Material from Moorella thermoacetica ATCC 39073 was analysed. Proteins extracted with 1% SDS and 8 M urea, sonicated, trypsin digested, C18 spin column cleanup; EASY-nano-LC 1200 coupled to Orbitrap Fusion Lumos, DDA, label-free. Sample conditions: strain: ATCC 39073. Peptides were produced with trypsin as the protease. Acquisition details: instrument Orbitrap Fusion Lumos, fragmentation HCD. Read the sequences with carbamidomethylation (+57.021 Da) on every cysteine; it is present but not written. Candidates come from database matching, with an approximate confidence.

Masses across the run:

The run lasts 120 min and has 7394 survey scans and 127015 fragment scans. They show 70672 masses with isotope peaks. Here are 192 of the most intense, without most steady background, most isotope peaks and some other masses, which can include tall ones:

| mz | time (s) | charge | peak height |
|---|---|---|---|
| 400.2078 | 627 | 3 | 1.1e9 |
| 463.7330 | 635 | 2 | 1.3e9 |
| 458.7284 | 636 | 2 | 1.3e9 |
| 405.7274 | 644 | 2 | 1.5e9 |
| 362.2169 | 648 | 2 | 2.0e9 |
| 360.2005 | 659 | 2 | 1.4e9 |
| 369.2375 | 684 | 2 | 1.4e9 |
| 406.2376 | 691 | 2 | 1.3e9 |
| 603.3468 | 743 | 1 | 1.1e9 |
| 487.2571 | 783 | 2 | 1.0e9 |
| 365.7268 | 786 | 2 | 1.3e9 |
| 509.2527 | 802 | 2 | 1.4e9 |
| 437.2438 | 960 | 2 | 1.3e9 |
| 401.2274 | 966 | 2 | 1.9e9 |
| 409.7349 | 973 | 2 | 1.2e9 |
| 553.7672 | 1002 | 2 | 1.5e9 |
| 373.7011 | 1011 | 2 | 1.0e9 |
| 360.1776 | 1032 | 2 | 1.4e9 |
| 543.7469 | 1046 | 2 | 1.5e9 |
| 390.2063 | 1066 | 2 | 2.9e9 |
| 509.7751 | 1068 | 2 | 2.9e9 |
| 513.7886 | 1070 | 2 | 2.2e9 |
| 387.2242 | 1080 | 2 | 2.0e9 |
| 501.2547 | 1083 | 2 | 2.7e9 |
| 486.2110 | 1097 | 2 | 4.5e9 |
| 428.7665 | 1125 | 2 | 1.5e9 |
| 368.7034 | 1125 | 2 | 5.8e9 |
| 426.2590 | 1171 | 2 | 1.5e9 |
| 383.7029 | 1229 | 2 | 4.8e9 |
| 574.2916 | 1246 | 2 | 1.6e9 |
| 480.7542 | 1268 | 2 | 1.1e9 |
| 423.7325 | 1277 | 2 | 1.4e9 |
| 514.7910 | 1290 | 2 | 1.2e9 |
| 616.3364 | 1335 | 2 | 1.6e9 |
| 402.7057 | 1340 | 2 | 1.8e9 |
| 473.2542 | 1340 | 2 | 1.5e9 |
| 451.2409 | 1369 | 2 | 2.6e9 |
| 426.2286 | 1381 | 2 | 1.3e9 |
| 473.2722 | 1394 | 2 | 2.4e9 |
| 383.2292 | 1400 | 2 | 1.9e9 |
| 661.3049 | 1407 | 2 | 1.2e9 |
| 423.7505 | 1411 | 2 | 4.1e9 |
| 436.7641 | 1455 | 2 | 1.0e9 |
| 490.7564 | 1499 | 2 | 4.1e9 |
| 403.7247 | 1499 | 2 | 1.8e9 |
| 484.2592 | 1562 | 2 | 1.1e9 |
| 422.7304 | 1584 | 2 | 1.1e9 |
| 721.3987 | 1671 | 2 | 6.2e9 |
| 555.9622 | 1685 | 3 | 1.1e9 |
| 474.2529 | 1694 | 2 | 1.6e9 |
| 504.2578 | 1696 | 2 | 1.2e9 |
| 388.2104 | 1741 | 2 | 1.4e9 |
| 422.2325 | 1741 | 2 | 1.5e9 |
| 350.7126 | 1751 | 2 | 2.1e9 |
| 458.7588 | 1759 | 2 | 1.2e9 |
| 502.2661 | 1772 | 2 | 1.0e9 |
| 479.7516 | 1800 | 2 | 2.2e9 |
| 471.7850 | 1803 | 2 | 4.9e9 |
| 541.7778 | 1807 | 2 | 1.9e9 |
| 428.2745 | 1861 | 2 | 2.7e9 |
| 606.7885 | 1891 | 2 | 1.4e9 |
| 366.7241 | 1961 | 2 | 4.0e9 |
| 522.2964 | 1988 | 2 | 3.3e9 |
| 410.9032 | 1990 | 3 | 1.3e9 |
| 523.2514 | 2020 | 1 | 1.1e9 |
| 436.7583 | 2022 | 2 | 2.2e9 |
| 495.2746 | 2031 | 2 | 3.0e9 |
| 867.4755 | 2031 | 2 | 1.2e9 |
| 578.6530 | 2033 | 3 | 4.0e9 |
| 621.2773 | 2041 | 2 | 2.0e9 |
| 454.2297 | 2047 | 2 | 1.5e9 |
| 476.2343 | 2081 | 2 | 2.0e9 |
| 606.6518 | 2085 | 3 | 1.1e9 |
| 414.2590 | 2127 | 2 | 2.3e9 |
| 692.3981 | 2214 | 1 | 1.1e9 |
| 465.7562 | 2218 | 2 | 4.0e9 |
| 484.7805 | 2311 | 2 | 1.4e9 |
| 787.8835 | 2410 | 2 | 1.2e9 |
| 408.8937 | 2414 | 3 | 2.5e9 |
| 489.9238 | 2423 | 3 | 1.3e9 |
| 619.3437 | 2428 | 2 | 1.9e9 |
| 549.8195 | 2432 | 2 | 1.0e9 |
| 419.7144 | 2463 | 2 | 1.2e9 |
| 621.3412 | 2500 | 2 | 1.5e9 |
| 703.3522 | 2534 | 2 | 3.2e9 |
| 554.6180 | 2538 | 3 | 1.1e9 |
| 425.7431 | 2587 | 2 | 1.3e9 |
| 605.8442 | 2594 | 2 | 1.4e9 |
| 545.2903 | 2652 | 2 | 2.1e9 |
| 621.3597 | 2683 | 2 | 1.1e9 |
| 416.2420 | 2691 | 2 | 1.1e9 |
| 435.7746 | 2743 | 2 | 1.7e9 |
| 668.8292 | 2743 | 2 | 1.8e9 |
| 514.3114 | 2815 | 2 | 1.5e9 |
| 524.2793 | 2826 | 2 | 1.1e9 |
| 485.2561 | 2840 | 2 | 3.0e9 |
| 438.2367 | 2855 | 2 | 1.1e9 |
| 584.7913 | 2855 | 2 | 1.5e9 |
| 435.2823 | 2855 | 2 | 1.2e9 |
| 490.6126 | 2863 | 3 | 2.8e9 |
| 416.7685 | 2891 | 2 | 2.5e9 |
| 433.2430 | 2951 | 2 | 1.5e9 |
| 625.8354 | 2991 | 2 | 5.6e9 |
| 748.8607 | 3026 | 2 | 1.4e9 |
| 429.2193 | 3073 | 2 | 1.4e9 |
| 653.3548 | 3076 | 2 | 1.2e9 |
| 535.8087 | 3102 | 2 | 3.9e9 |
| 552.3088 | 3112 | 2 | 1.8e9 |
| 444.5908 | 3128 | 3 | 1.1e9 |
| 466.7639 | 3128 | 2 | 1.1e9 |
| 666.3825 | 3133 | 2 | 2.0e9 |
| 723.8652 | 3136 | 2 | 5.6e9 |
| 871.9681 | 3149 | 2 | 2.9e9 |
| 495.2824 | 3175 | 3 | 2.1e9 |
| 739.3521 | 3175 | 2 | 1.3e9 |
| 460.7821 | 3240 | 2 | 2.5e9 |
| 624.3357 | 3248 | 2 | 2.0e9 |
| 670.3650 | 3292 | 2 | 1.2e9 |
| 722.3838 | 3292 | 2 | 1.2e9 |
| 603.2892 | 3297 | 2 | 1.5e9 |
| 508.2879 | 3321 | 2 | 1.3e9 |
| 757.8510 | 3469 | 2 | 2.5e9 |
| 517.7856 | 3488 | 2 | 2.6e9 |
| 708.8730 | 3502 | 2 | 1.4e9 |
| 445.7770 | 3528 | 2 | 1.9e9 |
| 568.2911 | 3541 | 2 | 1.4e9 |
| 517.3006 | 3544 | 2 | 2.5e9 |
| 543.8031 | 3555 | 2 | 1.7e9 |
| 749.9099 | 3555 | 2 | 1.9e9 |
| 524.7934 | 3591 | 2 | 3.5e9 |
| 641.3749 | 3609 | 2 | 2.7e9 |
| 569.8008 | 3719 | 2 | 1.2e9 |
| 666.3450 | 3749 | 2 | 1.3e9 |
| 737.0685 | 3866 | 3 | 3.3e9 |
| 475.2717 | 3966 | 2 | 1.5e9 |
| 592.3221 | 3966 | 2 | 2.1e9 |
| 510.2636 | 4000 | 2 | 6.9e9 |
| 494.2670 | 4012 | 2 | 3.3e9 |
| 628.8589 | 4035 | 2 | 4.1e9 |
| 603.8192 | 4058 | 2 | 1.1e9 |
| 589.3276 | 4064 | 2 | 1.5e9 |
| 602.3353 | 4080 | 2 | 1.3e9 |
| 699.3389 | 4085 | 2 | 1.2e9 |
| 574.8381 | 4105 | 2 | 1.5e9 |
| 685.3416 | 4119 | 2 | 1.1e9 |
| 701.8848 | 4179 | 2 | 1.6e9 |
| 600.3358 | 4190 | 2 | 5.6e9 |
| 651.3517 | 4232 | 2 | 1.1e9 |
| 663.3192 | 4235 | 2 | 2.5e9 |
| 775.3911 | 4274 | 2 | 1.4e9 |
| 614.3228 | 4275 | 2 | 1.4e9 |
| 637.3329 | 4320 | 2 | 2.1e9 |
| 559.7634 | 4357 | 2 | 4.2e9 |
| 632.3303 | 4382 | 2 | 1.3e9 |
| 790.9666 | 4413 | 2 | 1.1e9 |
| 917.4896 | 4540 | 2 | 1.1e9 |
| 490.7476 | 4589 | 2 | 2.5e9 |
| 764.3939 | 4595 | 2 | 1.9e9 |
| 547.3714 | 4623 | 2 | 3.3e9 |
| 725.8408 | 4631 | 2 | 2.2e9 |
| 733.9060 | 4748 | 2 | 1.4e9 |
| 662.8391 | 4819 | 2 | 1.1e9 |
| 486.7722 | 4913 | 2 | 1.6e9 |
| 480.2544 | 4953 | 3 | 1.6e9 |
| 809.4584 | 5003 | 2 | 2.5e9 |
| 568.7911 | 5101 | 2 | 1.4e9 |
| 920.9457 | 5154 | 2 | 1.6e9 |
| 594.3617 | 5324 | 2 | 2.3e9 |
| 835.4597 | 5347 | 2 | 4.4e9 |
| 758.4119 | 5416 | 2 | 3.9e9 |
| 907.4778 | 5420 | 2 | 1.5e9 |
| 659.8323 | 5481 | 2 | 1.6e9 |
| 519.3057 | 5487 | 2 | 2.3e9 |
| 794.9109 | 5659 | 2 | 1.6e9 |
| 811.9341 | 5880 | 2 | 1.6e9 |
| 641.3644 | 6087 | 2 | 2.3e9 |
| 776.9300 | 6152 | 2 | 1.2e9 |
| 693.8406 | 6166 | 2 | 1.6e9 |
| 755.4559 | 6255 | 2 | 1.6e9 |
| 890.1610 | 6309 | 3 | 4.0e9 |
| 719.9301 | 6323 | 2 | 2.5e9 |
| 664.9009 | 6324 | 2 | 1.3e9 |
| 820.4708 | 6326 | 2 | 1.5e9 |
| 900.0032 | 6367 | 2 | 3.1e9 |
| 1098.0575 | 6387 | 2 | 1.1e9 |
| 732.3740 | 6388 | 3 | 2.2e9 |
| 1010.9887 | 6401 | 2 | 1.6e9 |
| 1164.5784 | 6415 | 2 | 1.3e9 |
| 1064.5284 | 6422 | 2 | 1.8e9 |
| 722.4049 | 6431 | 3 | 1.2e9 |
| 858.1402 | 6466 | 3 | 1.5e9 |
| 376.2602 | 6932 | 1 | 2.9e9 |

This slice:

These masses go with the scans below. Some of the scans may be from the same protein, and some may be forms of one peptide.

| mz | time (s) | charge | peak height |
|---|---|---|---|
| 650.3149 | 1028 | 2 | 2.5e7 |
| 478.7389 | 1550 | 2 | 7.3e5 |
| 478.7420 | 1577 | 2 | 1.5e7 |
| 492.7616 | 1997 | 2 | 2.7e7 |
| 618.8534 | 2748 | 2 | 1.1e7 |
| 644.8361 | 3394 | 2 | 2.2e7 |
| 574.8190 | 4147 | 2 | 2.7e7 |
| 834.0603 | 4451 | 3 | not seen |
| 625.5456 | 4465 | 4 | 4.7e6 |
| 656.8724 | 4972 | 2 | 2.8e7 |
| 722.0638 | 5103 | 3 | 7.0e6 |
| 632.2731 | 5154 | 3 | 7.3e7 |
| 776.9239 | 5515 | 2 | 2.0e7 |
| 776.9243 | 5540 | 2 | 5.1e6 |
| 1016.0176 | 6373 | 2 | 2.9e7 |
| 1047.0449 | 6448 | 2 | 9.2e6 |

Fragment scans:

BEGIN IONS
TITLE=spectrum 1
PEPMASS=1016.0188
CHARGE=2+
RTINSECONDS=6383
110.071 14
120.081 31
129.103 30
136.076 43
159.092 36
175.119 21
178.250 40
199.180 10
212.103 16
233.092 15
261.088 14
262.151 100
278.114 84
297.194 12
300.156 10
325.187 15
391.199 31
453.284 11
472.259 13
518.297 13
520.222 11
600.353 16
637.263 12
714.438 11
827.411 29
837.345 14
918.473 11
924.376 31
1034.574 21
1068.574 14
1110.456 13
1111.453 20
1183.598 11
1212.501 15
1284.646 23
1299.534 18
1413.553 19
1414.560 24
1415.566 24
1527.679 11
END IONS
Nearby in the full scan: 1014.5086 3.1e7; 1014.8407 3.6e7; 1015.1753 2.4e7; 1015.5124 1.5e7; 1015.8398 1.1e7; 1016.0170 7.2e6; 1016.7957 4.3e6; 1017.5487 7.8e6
Marked peaks: {"175.12": "y1 +R", "518.30": "y4 +LET", "1068.57": "y9", "1183.60": "y10 +D", "1284.65": "y11 +T", "520.22": "b4", "120.08": "immonium F", "159.09": "immonium W"}
Sequence: FEWGLITDIQPPDLETR isolated at M+1
Assignment confidence: 0.90

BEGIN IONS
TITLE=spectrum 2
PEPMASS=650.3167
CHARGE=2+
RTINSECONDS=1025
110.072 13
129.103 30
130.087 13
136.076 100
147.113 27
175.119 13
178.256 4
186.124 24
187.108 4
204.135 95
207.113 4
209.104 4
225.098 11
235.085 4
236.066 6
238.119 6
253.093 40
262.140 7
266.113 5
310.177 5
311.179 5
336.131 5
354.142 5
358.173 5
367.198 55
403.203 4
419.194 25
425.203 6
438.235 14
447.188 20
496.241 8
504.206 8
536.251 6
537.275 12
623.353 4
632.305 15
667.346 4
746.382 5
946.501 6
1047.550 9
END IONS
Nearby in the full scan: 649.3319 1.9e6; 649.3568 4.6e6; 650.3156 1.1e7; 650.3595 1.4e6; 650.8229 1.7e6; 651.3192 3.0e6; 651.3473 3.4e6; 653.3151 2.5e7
Marked peaks: {"147.11": "y1 +K", "262.14": "y2 +D", "425.20": "y3 +Y", "496.24": "y4 +A", "746.38": "y6 +LH", "946.50": "y8 +TV", "1047.55": "y9 +T", "253.09": "b2 +DH", "354.14": "b3 +T", "667.35": "b6 +TVL", "129.10": "y1-H2O", "130.09": "y1-NH3", "235.09": "b2-H2O", "336.13": "b3-H2O", "536.25": "b5-H2O", "225.10": "a2", "209.10": "internal HA", "110.07": "immonium H", "136.08": "immonium Y"}
Sequence: DHTTVLHAYDK
Assignment confidence: 0.90

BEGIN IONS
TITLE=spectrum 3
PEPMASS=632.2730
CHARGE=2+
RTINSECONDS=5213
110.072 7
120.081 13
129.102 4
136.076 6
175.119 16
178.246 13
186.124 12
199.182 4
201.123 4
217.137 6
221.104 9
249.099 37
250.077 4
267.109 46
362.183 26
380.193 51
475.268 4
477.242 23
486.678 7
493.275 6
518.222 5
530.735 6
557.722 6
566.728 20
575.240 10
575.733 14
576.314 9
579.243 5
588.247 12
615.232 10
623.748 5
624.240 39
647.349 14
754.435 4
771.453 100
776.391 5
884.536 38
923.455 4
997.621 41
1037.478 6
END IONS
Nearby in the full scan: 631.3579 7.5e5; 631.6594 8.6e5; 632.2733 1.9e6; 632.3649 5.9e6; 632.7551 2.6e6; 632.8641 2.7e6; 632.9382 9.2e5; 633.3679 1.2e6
Marked peaks: no ion series assigned
Sequence: unassigned

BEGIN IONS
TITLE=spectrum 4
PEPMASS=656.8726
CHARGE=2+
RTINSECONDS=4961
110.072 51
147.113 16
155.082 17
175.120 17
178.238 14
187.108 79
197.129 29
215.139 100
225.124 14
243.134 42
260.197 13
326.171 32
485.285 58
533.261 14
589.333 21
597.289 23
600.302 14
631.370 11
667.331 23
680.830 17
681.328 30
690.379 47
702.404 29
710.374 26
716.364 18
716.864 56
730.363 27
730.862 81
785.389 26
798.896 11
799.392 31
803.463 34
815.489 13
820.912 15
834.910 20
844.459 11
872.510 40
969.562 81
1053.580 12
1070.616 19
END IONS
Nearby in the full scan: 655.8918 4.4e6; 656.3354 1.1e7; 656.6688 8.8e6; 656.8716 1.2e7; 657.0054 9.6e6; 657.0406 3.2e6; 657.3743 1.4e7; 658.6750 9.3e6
Marked peaks: {"147.11": "y1 +K", "260.20": "y2 +L", "631.37": "y5 +EEI", "702.40": "y6 +A", "815.49": "y7 +L", "872.51": "y8 +G", "969.56": "y9 +P", "485.29": "y9²⁺", "1070.62": "y10 +T", "243.13": "b2 +EI", "1053.58": "y10-NH3", "225.12": "b2-H2O", "326.17": "b3-H2O", "215.14": "a2", "597.29": "internal PGLAEE"}
Sequence: EITPGLAEEILK
Assignment confidence: 0.99

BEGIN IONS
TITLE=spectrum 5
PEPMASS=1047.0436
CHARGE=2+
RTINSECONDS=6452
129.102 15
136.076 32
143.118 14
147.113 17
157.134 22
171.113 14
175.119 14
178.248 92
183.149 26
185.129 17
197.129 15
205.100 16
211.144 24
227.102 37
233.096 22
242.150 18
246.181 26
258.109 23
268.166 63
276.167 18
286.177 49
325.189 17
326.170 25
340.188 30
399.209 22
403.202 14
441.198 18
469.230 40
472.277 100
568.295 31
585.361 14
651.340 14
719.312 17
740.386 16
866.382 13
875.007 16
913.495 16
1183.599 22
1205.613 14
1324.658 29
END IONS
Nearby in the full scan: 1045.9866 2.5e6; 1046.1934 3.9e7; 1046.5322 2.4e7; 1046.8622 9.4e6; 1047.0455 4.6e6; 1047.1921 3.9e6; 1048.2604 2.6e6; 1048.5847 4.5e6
Marked peaks: no ion series assigned
Sequence: unknown

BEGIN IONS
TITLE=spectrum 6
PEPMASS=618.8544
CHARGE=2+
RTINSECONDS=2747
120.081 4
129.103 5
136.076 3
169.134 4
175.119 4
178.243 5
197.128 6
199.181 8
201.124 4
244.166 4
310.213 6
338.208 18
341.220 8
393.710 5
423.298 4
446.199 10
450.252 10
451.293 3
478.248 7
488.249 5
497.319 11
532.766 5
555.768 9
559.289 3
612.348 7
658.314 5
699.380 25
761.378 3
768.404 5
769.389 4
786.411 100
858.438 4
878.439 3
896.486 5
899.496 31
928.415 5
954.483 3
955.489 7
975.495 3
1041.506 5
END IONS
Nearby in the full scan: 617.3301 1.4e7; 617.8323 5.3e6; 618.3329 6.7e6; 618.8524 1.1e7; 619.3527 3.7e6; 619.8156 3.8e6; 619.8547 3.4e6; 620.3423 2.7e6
Marked peaks: {"244.17": "y2 +PK", "341.22": "y3 +P", "497.32": "y4 +R", "612.35": "y5 +D", "699.38": "y6 +S", "786.41": "y7 +S", "393.71": "y7²⁺", "899.50": "y8 +I", "450.25": "y8²⁺", "338.21": "b3 +[-17.0265]-QII", "451.29": "b4 +I", "896.49": "b8", "129.10": "y1-H2O", "768.40": "y7-H2O", "769.39": "y7-NH3", "197.13": "a2", "310.21": "a3", "423.30": "a4", "201.12": "internal IS", "446.20": "internal SSDR"}
Sequence: [-17.0265]-QIIISSDRPPK
Assignment confidence: 0.99

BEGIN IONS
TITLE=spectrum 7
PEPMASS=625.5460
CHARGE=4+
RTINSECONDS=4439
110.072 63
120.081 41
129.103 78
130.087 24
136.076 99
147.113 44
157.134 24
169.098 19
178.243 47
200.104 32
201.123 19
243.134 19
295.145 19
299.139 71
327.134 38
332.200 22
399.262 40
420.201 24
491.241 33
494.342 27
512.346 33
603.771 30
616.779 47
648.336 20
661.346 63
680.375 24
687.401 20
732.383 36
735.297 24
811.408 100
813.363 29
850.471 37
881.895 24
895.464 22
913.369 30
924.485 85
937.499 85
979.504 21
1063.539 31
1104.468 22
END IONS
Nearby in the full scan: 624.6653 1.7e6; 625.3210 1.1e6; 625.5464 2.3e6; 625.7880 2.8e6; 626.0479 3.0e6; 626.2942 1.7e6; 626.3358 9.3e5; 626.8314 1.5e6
Marked peaks: {"147.11": "y1 +K", "813.36": "b13²⁺", "881.90": "b14²⁺ +H", "129.10": "y1-H2O", "130.09": "y1-NH3", "110.07": "immonium H", "120.08": "immonium F", "136.08": "immonium Y"}
Sequence: KESTQEEFFHTFNHLYEANK
Assignment confidence: 0.60
Further peaks fit a co-eluting peptide: AGALSYADGLLAK [z=2] - b3 200.10, y7 687.40, y8 850.47, y9 937.50

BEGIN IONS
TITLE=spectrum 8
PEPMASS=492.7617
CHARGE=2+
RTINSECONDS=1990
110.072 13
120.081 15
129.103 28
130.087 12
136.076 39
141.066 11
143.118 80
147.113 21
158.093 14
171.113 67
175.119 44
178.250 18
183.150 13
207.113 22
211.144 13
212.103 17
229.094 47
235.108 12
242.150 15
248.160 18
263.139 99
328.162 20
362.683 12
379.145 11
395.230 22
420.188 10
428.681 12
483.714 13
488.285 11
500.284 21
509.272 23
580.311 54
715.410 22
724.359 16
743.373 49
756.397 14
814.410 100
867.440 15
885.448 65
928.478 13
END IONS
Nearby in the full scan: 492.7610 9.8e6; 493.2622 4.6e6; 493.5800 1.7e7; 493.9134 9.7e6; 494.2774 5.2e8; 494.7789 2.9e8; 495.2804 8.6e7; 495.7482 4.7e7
Marked peaks: {"147.11": "y1 +K", "248.16": "y2 +T", "395.23": "y3 +F", "509.27": "y4 +N", "580.31": "y5 +A", "743.37": "y6 +Y", "814.41": "y7 +A", "885.45": "y8 +A", "171.11": "b2 +VA", "242.15": "b3 +A", "129.10": "y1-H2O", "130.09": "y1-NH3", "867.44": "y8-H2O", "143.12": "a2", "207.11": "internal AY-CO", "235.11": "internal AY", "420.19": "internal AYAN", "120.08": "immonium F", "136.08": "immonium Y"}
Sequence: VAAYANFTK
Assignment confidence: 0.99

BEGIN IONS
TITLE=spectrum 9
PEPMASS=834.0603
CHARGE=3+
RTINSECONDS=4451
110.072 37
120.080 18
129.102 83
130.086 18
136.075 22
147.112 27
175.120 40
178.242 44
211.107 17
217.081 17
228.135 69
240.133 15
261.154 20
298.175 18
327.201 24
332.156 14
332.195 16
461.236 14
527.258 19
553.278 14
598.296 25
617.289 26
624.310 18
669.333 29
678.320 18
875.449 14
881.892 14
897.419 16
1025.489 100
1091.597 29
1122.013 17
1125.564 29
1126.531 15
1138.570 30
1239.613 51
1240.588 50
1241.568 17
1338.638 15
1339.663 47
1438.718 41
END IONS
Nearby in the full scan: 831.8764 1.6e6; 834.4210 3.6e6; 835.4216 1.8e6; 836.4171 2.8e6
Marked peaks: {"147.11": "y1 +K", "261.15": "y2 +N", "332.20": "y3 +A", "461.24": "y4 +E", "624.31": "y5 +Y", "881.89": "b14²⁺", "129.10": "y1-H2O", "130.09": "y1-NH3", "678.32": "y11-H2O²⁺", "240.13": "b2-H2O", "110.07": "immonium H", "120.08": "immonium F", "136.08": "immonium Y"}
Sequence: KESTQEEFFHTFNHLYEANK isolated at M+1
Assignment confidence: 0.90

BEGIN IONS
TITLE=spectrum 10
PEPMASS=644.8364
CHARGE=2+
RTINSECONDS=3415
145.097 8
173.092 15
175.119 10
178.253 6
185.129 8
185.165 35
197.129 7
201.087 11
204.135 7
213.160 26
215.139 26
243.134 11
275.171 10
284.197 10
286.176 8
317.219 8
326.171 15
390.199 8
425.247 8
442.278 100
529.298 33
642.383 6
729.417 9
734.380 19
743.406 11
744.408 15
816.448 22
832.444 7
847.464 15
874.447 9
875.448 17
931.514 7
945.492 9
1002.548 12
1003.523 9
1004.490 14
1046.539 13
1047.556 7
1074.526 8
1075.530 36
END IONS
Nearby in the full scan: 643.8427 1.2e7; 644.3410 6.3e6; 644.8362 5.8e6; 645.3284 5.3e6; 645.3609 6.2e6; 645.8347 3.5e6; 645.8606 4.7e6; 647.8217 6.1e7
Marked peaks: {"204.14": "y2 +GK", "317.22": "y3 +I", "529.30": "y5 +PD", "642.38": "y6 +L", "729.42": "y7 +S", "816.45": "y8 +S", "945.49": "y9 +E", "1046.54": "y10 +T", "243.13": "b2 +EL", "326.17": "b3-H2O", "215.14": "a2"}
Sequence: ELTESSLPDIGK
Assignment confidence: 0.99
Further peaks fit a co-eluting peptide: VLAEMVSDPGIR [z=2] - y1 175.12, b2 213.16, b3 284.20, y4 442.28, y7 743.41, y8 874.45, y10 1074.53

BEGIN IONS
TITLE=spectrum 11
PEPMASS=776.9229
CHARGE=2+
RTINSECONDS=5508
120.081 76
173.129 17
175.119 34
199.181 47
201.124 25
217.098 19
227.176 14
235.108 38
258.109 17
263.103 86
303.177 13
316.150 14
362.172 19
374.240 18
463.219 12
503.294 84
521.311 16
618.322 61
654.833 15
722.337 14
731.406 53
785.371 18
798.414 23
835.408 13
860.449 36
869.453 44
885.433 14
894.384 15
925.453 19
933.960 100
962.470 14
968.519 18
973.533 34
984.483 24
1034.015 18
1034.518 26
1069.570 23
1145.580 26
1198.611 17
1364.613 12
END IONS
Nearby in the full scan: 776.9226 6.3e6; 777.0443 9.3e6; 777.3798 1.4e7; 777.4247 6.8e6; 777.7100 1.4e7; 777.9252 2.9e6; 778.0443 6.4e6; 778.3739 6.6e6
Marked peaks: {"374.24": "y3 +NLK", "521.31": "y4 +F", "798.41": "y6 +NY", "869.45": "y7 +A", "968.52": "y8 +V", "1069.57": "y9 +T", "1198.61": "y10 +E", "227.18": "b2 +LI", "654.83": "y11-H2O²⁺", "199.18": "a2", "120.08": "immonium F"}
Sequence: LIQETVANYFNLK
Assignment confidence: 0.99

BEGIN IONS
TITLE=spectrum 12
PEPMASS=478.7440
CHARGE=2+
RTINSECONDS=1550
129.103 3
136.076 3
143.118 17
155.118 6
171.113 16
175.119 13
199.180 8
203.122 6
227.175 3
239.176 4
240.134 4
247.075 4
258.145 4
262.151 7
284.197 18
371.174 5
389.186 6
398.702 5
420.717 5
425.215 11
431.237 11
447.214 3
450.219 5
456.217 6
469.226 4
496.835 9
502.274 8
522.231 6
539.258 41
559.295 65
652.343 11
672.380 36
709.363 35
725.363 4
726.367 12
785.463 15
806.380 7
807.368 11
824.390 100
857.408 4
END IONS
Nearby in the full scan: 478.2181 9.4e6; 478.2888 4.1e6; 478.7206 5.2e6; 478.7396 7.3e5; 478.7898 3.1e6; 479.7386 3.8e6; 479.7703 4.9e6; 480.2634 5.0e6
Marked peaks: {"450.22": "y4", "726.37": "y6 +YI", "857.41": "y7 +M", "129.10": "y1-H2O", "258.15": "y2-H2O", "203.12": "a2", "136.08": "immonium Y"}
Sequence: VMYISSEK
Assignment confidence: 0.90
Further peaks fit a co-eluting peptide: AVILGAGGAAR [z=2] - b2 171.11, y1 175.12, b3 284.20, y5 431.24, y6 502.27, y7 559.30, y8 672.38, y9 785.46

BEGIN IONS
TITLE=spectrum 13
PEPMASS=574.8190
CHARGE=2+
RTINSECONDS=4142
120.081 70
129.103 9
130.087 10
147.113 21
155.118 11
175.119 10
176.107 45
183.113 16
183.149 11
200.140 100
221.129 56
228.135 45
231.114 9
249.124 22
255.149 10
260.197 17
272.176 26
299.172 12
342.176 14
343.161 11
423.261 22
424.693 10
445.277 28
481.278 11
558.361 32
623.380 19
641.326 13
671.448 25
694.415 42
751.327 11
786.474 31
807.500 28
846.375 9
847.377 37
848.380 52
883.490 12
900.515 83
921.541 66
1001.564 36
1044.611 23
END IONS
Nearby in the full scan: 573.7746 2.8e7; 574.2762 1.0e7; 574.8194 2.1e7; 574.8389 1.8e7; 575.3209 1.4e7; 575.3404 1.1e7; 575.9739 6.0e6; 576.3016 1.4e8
Marked peaks: {"147.11": "y1 +K", "260.20": "y2 +I", "445.28": "y4 +NA", "558.36": "y5 +I", "671.45": "y6 +L", "786.47": "y7 +D", "900.52": "y8 +N", "1001.56": "y9 +T", "249.12": "b2 +FT", "129.10": "y1-H2O", "130.09": "y1-NH3", "883.49": "y8-NH3", "231.11": "b2-H2O", "221.13": "a2", "299.17": "internal INA", "343.16": "internal NDL", "120.08": "immonium F"}
Sequence: FTNDLINAIK
Assignment confidence: 0.99
Further peaks fit a co-eluting peptide: NLNLATVYIK [z=2] - b2 228.14, b3 342.18, y3 423.26, y5 623.38, y6 694.42, y7 807.50, y8 921.54

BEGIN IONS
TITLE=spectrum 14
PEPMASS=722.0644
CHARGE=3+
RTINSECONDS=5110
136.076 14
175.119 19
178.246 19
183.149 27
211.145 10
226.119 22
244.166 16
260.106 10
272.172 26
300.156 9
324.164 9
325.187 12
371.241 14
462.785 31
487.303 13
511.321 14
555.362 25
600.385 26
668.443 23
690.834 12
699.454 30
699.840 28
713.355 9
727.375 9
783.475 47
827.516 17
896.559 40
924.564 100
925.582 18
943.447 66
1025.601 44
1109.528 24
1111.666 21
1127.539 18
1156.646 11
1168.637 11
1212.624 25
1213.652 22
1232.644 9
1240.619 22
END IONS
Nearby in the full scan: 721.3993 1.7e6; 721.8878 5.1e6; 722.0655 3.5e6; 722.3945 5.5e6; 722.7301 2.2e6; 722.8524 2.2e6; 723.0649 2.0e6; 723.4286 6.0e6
Marked peaks: {"175.12": "y1 +R", "487.30": "y4 +AQI", "600.39": "y5 +I", "699.45": "y6 +V", "827.52": "y7 +Q", "924.56": "y8 +P", "462.79": "y8²⁺", "727.38": "b6", "943.45": "b8 +TD", "1127.54": "b10 +PS", "1240.62": "b11 +L", "1109.53": "b10-H2O", "1212.62": "a11", "183.15": "internal LP-CO", "211.15": "internal LP", "226.12": "internal PQ", "325.19": "internal PQV"}
Sequence: IRDDLNTDPSLPQVIAQIR
Assignment confidence: 0.99
Further peaks fit a co-eluting peptide: AGTGMEIDIALVPR [z=2] - y2 272.17, y3 371.24, y5 555.36, y6 668.44, y7 783.48, y8 896.56, y9 1025.60, y10 1156.65

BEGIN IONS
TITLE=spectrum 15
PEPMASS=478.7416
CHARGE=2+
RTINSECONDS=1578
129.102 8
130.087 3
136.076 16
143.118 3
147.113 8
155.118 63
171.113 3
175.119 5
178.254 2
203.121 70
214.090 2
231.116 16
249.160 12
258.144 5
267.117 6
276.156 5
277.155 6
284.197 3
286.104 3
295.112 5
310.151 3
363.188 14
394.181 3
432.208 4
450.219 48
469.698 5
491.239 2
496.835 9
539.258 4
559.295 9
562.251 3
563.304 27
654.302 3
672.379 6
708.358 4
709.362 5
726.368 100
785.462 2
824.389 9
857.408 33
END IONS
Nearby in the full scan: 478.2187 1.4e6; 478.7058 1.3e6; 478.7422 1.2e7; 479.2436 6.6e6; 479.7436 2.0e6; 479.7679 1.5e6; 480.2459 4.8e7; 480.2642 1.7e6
The same precursor as scan 12 and at about the same time. The peaks in common include that scan's y4, y6 and y7.
Marked peaks: {"147.11": "y1 +K", "276.16": "y2 +E", "363.19": "y3 +S", "450.22": "y4 +S", "563.30": "y5 +I", "726.37": "y6 +Y", "857.41": "y7 +M", "231.12": "b2 +VM", "394.18": "b3 +Y", "129.10": "y1-H2O", "130.09": "y1-NH3", "258.14": "y2-H2O", "432.21": "y4-H2O", "708.36": "y6-H2O", "203.12": "a2", "249.16": "internal YI-CO", "267.12": "internal MY-CO", "277.16": "internal YI", "295.11": "internal MY", "136.08": "immonium Y"}
Sequence: VMYISSEK
Assignment confidence: 0.99
Further peaks fit a co-eluting peptide: AVILGAGGAAR [z=2] - b2 171.11, y1 175.12, b3 284.20, y7 559.30, y8 672.38, y9 785.46

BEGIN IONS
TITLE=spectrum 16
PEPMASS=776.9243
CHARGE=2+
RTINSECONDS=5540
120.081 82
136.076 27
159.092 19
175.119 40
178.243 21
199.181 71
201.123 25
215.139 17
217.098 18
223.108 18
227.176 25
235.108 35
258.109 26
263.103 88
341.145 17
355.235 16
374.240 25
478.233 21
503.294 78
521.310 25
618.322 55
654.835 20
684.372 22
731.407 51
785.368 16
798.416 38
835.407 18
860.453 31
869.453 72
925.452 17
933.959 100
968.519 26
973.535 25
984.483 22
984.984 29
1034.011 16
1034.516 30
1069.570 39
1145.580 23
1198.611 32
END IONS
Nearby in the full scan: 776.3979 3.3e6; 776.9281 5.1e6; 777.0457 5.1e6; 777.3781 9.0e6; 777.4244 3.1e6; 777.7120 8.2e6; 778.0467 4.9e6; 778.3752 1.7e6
Same precursor as scan 11. Recurring here: that scan's b2, y3, y4, y6, y7, y8, y9 and y10.
Marked peaks: {"374.24": "y3 +NLK", "521.31": "y4 +F", "684.37": "y5 +Y", "798.42": "y6 +N", "869.45": "y7 +A", "968.52": "y8 +V", "1069.57": "y9 +T", "1198.61": "y10 +E", "227.18": "b2 +LI", "355.24": "b3 +Q", "654.84": "y11-H2O²⁺", "199.18": "a2", "120.08": "immonium F", "136.08": "immonium Y"}
Sequence: LIQETVANYFNLK
Assignment confidence: 0.99

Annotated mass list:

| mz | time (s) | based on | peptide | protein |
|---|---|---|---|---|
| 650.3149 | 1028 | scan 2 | DHTTVLHAYDK | dnaA |
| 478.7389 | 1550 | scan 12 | VMYISSEK | dnaA |
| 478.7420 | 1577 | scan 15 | VMYISSEK | dnaA |
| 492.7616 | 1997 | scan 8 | VAAYANFTK | dnaA |
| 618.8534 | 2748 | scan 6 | [-17.0265]-QIIISSDRPPK | dnaA |
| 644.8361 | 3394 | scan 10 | ELTESSLPDIGK | dnaA |
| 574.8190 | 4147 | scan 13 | FTNDLINAIK | dnaA |
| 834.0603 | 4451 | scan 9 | KESTQEEFFHTFNHLYEANK isolated at M+1 | dnaA |
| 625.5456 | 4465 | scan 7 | KESTQEEFFHTFNHLYEANK (uncertain) | dnaA, if the peptide is right |
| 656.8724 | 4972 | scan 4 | EITPGLAEEILK | dnaA |
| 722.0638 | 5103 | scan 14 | IRDDLNTDPSLPQVIAQIR | dnaA |
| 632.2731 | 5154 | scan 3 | no label | - |
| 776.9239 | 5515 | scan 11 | LIQETVANYFNLK | dnaA |
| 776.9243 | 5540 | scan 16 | LIQETVANYFNLK | dnaA |
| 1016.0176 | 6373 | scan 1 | FEWGLITDIQPPDLETR isolated at M+1 | dnaA |
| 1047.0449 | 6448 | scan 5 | no label | - |

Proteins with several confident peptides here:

- Scans 1, 2, 4, 6, 8, 9, 10, 11, 12, 13, 14, 15 and 16: 11 peptides of Chromosomal replication initiator protein DnaA (dnaA, Q2RMJ7). These scans cover residues 171-188, 216-246, 259-275, 316-324, 326-337, 352-364, 390-401 and 407-436 of its 442 residues. Scan 7 may belong here too.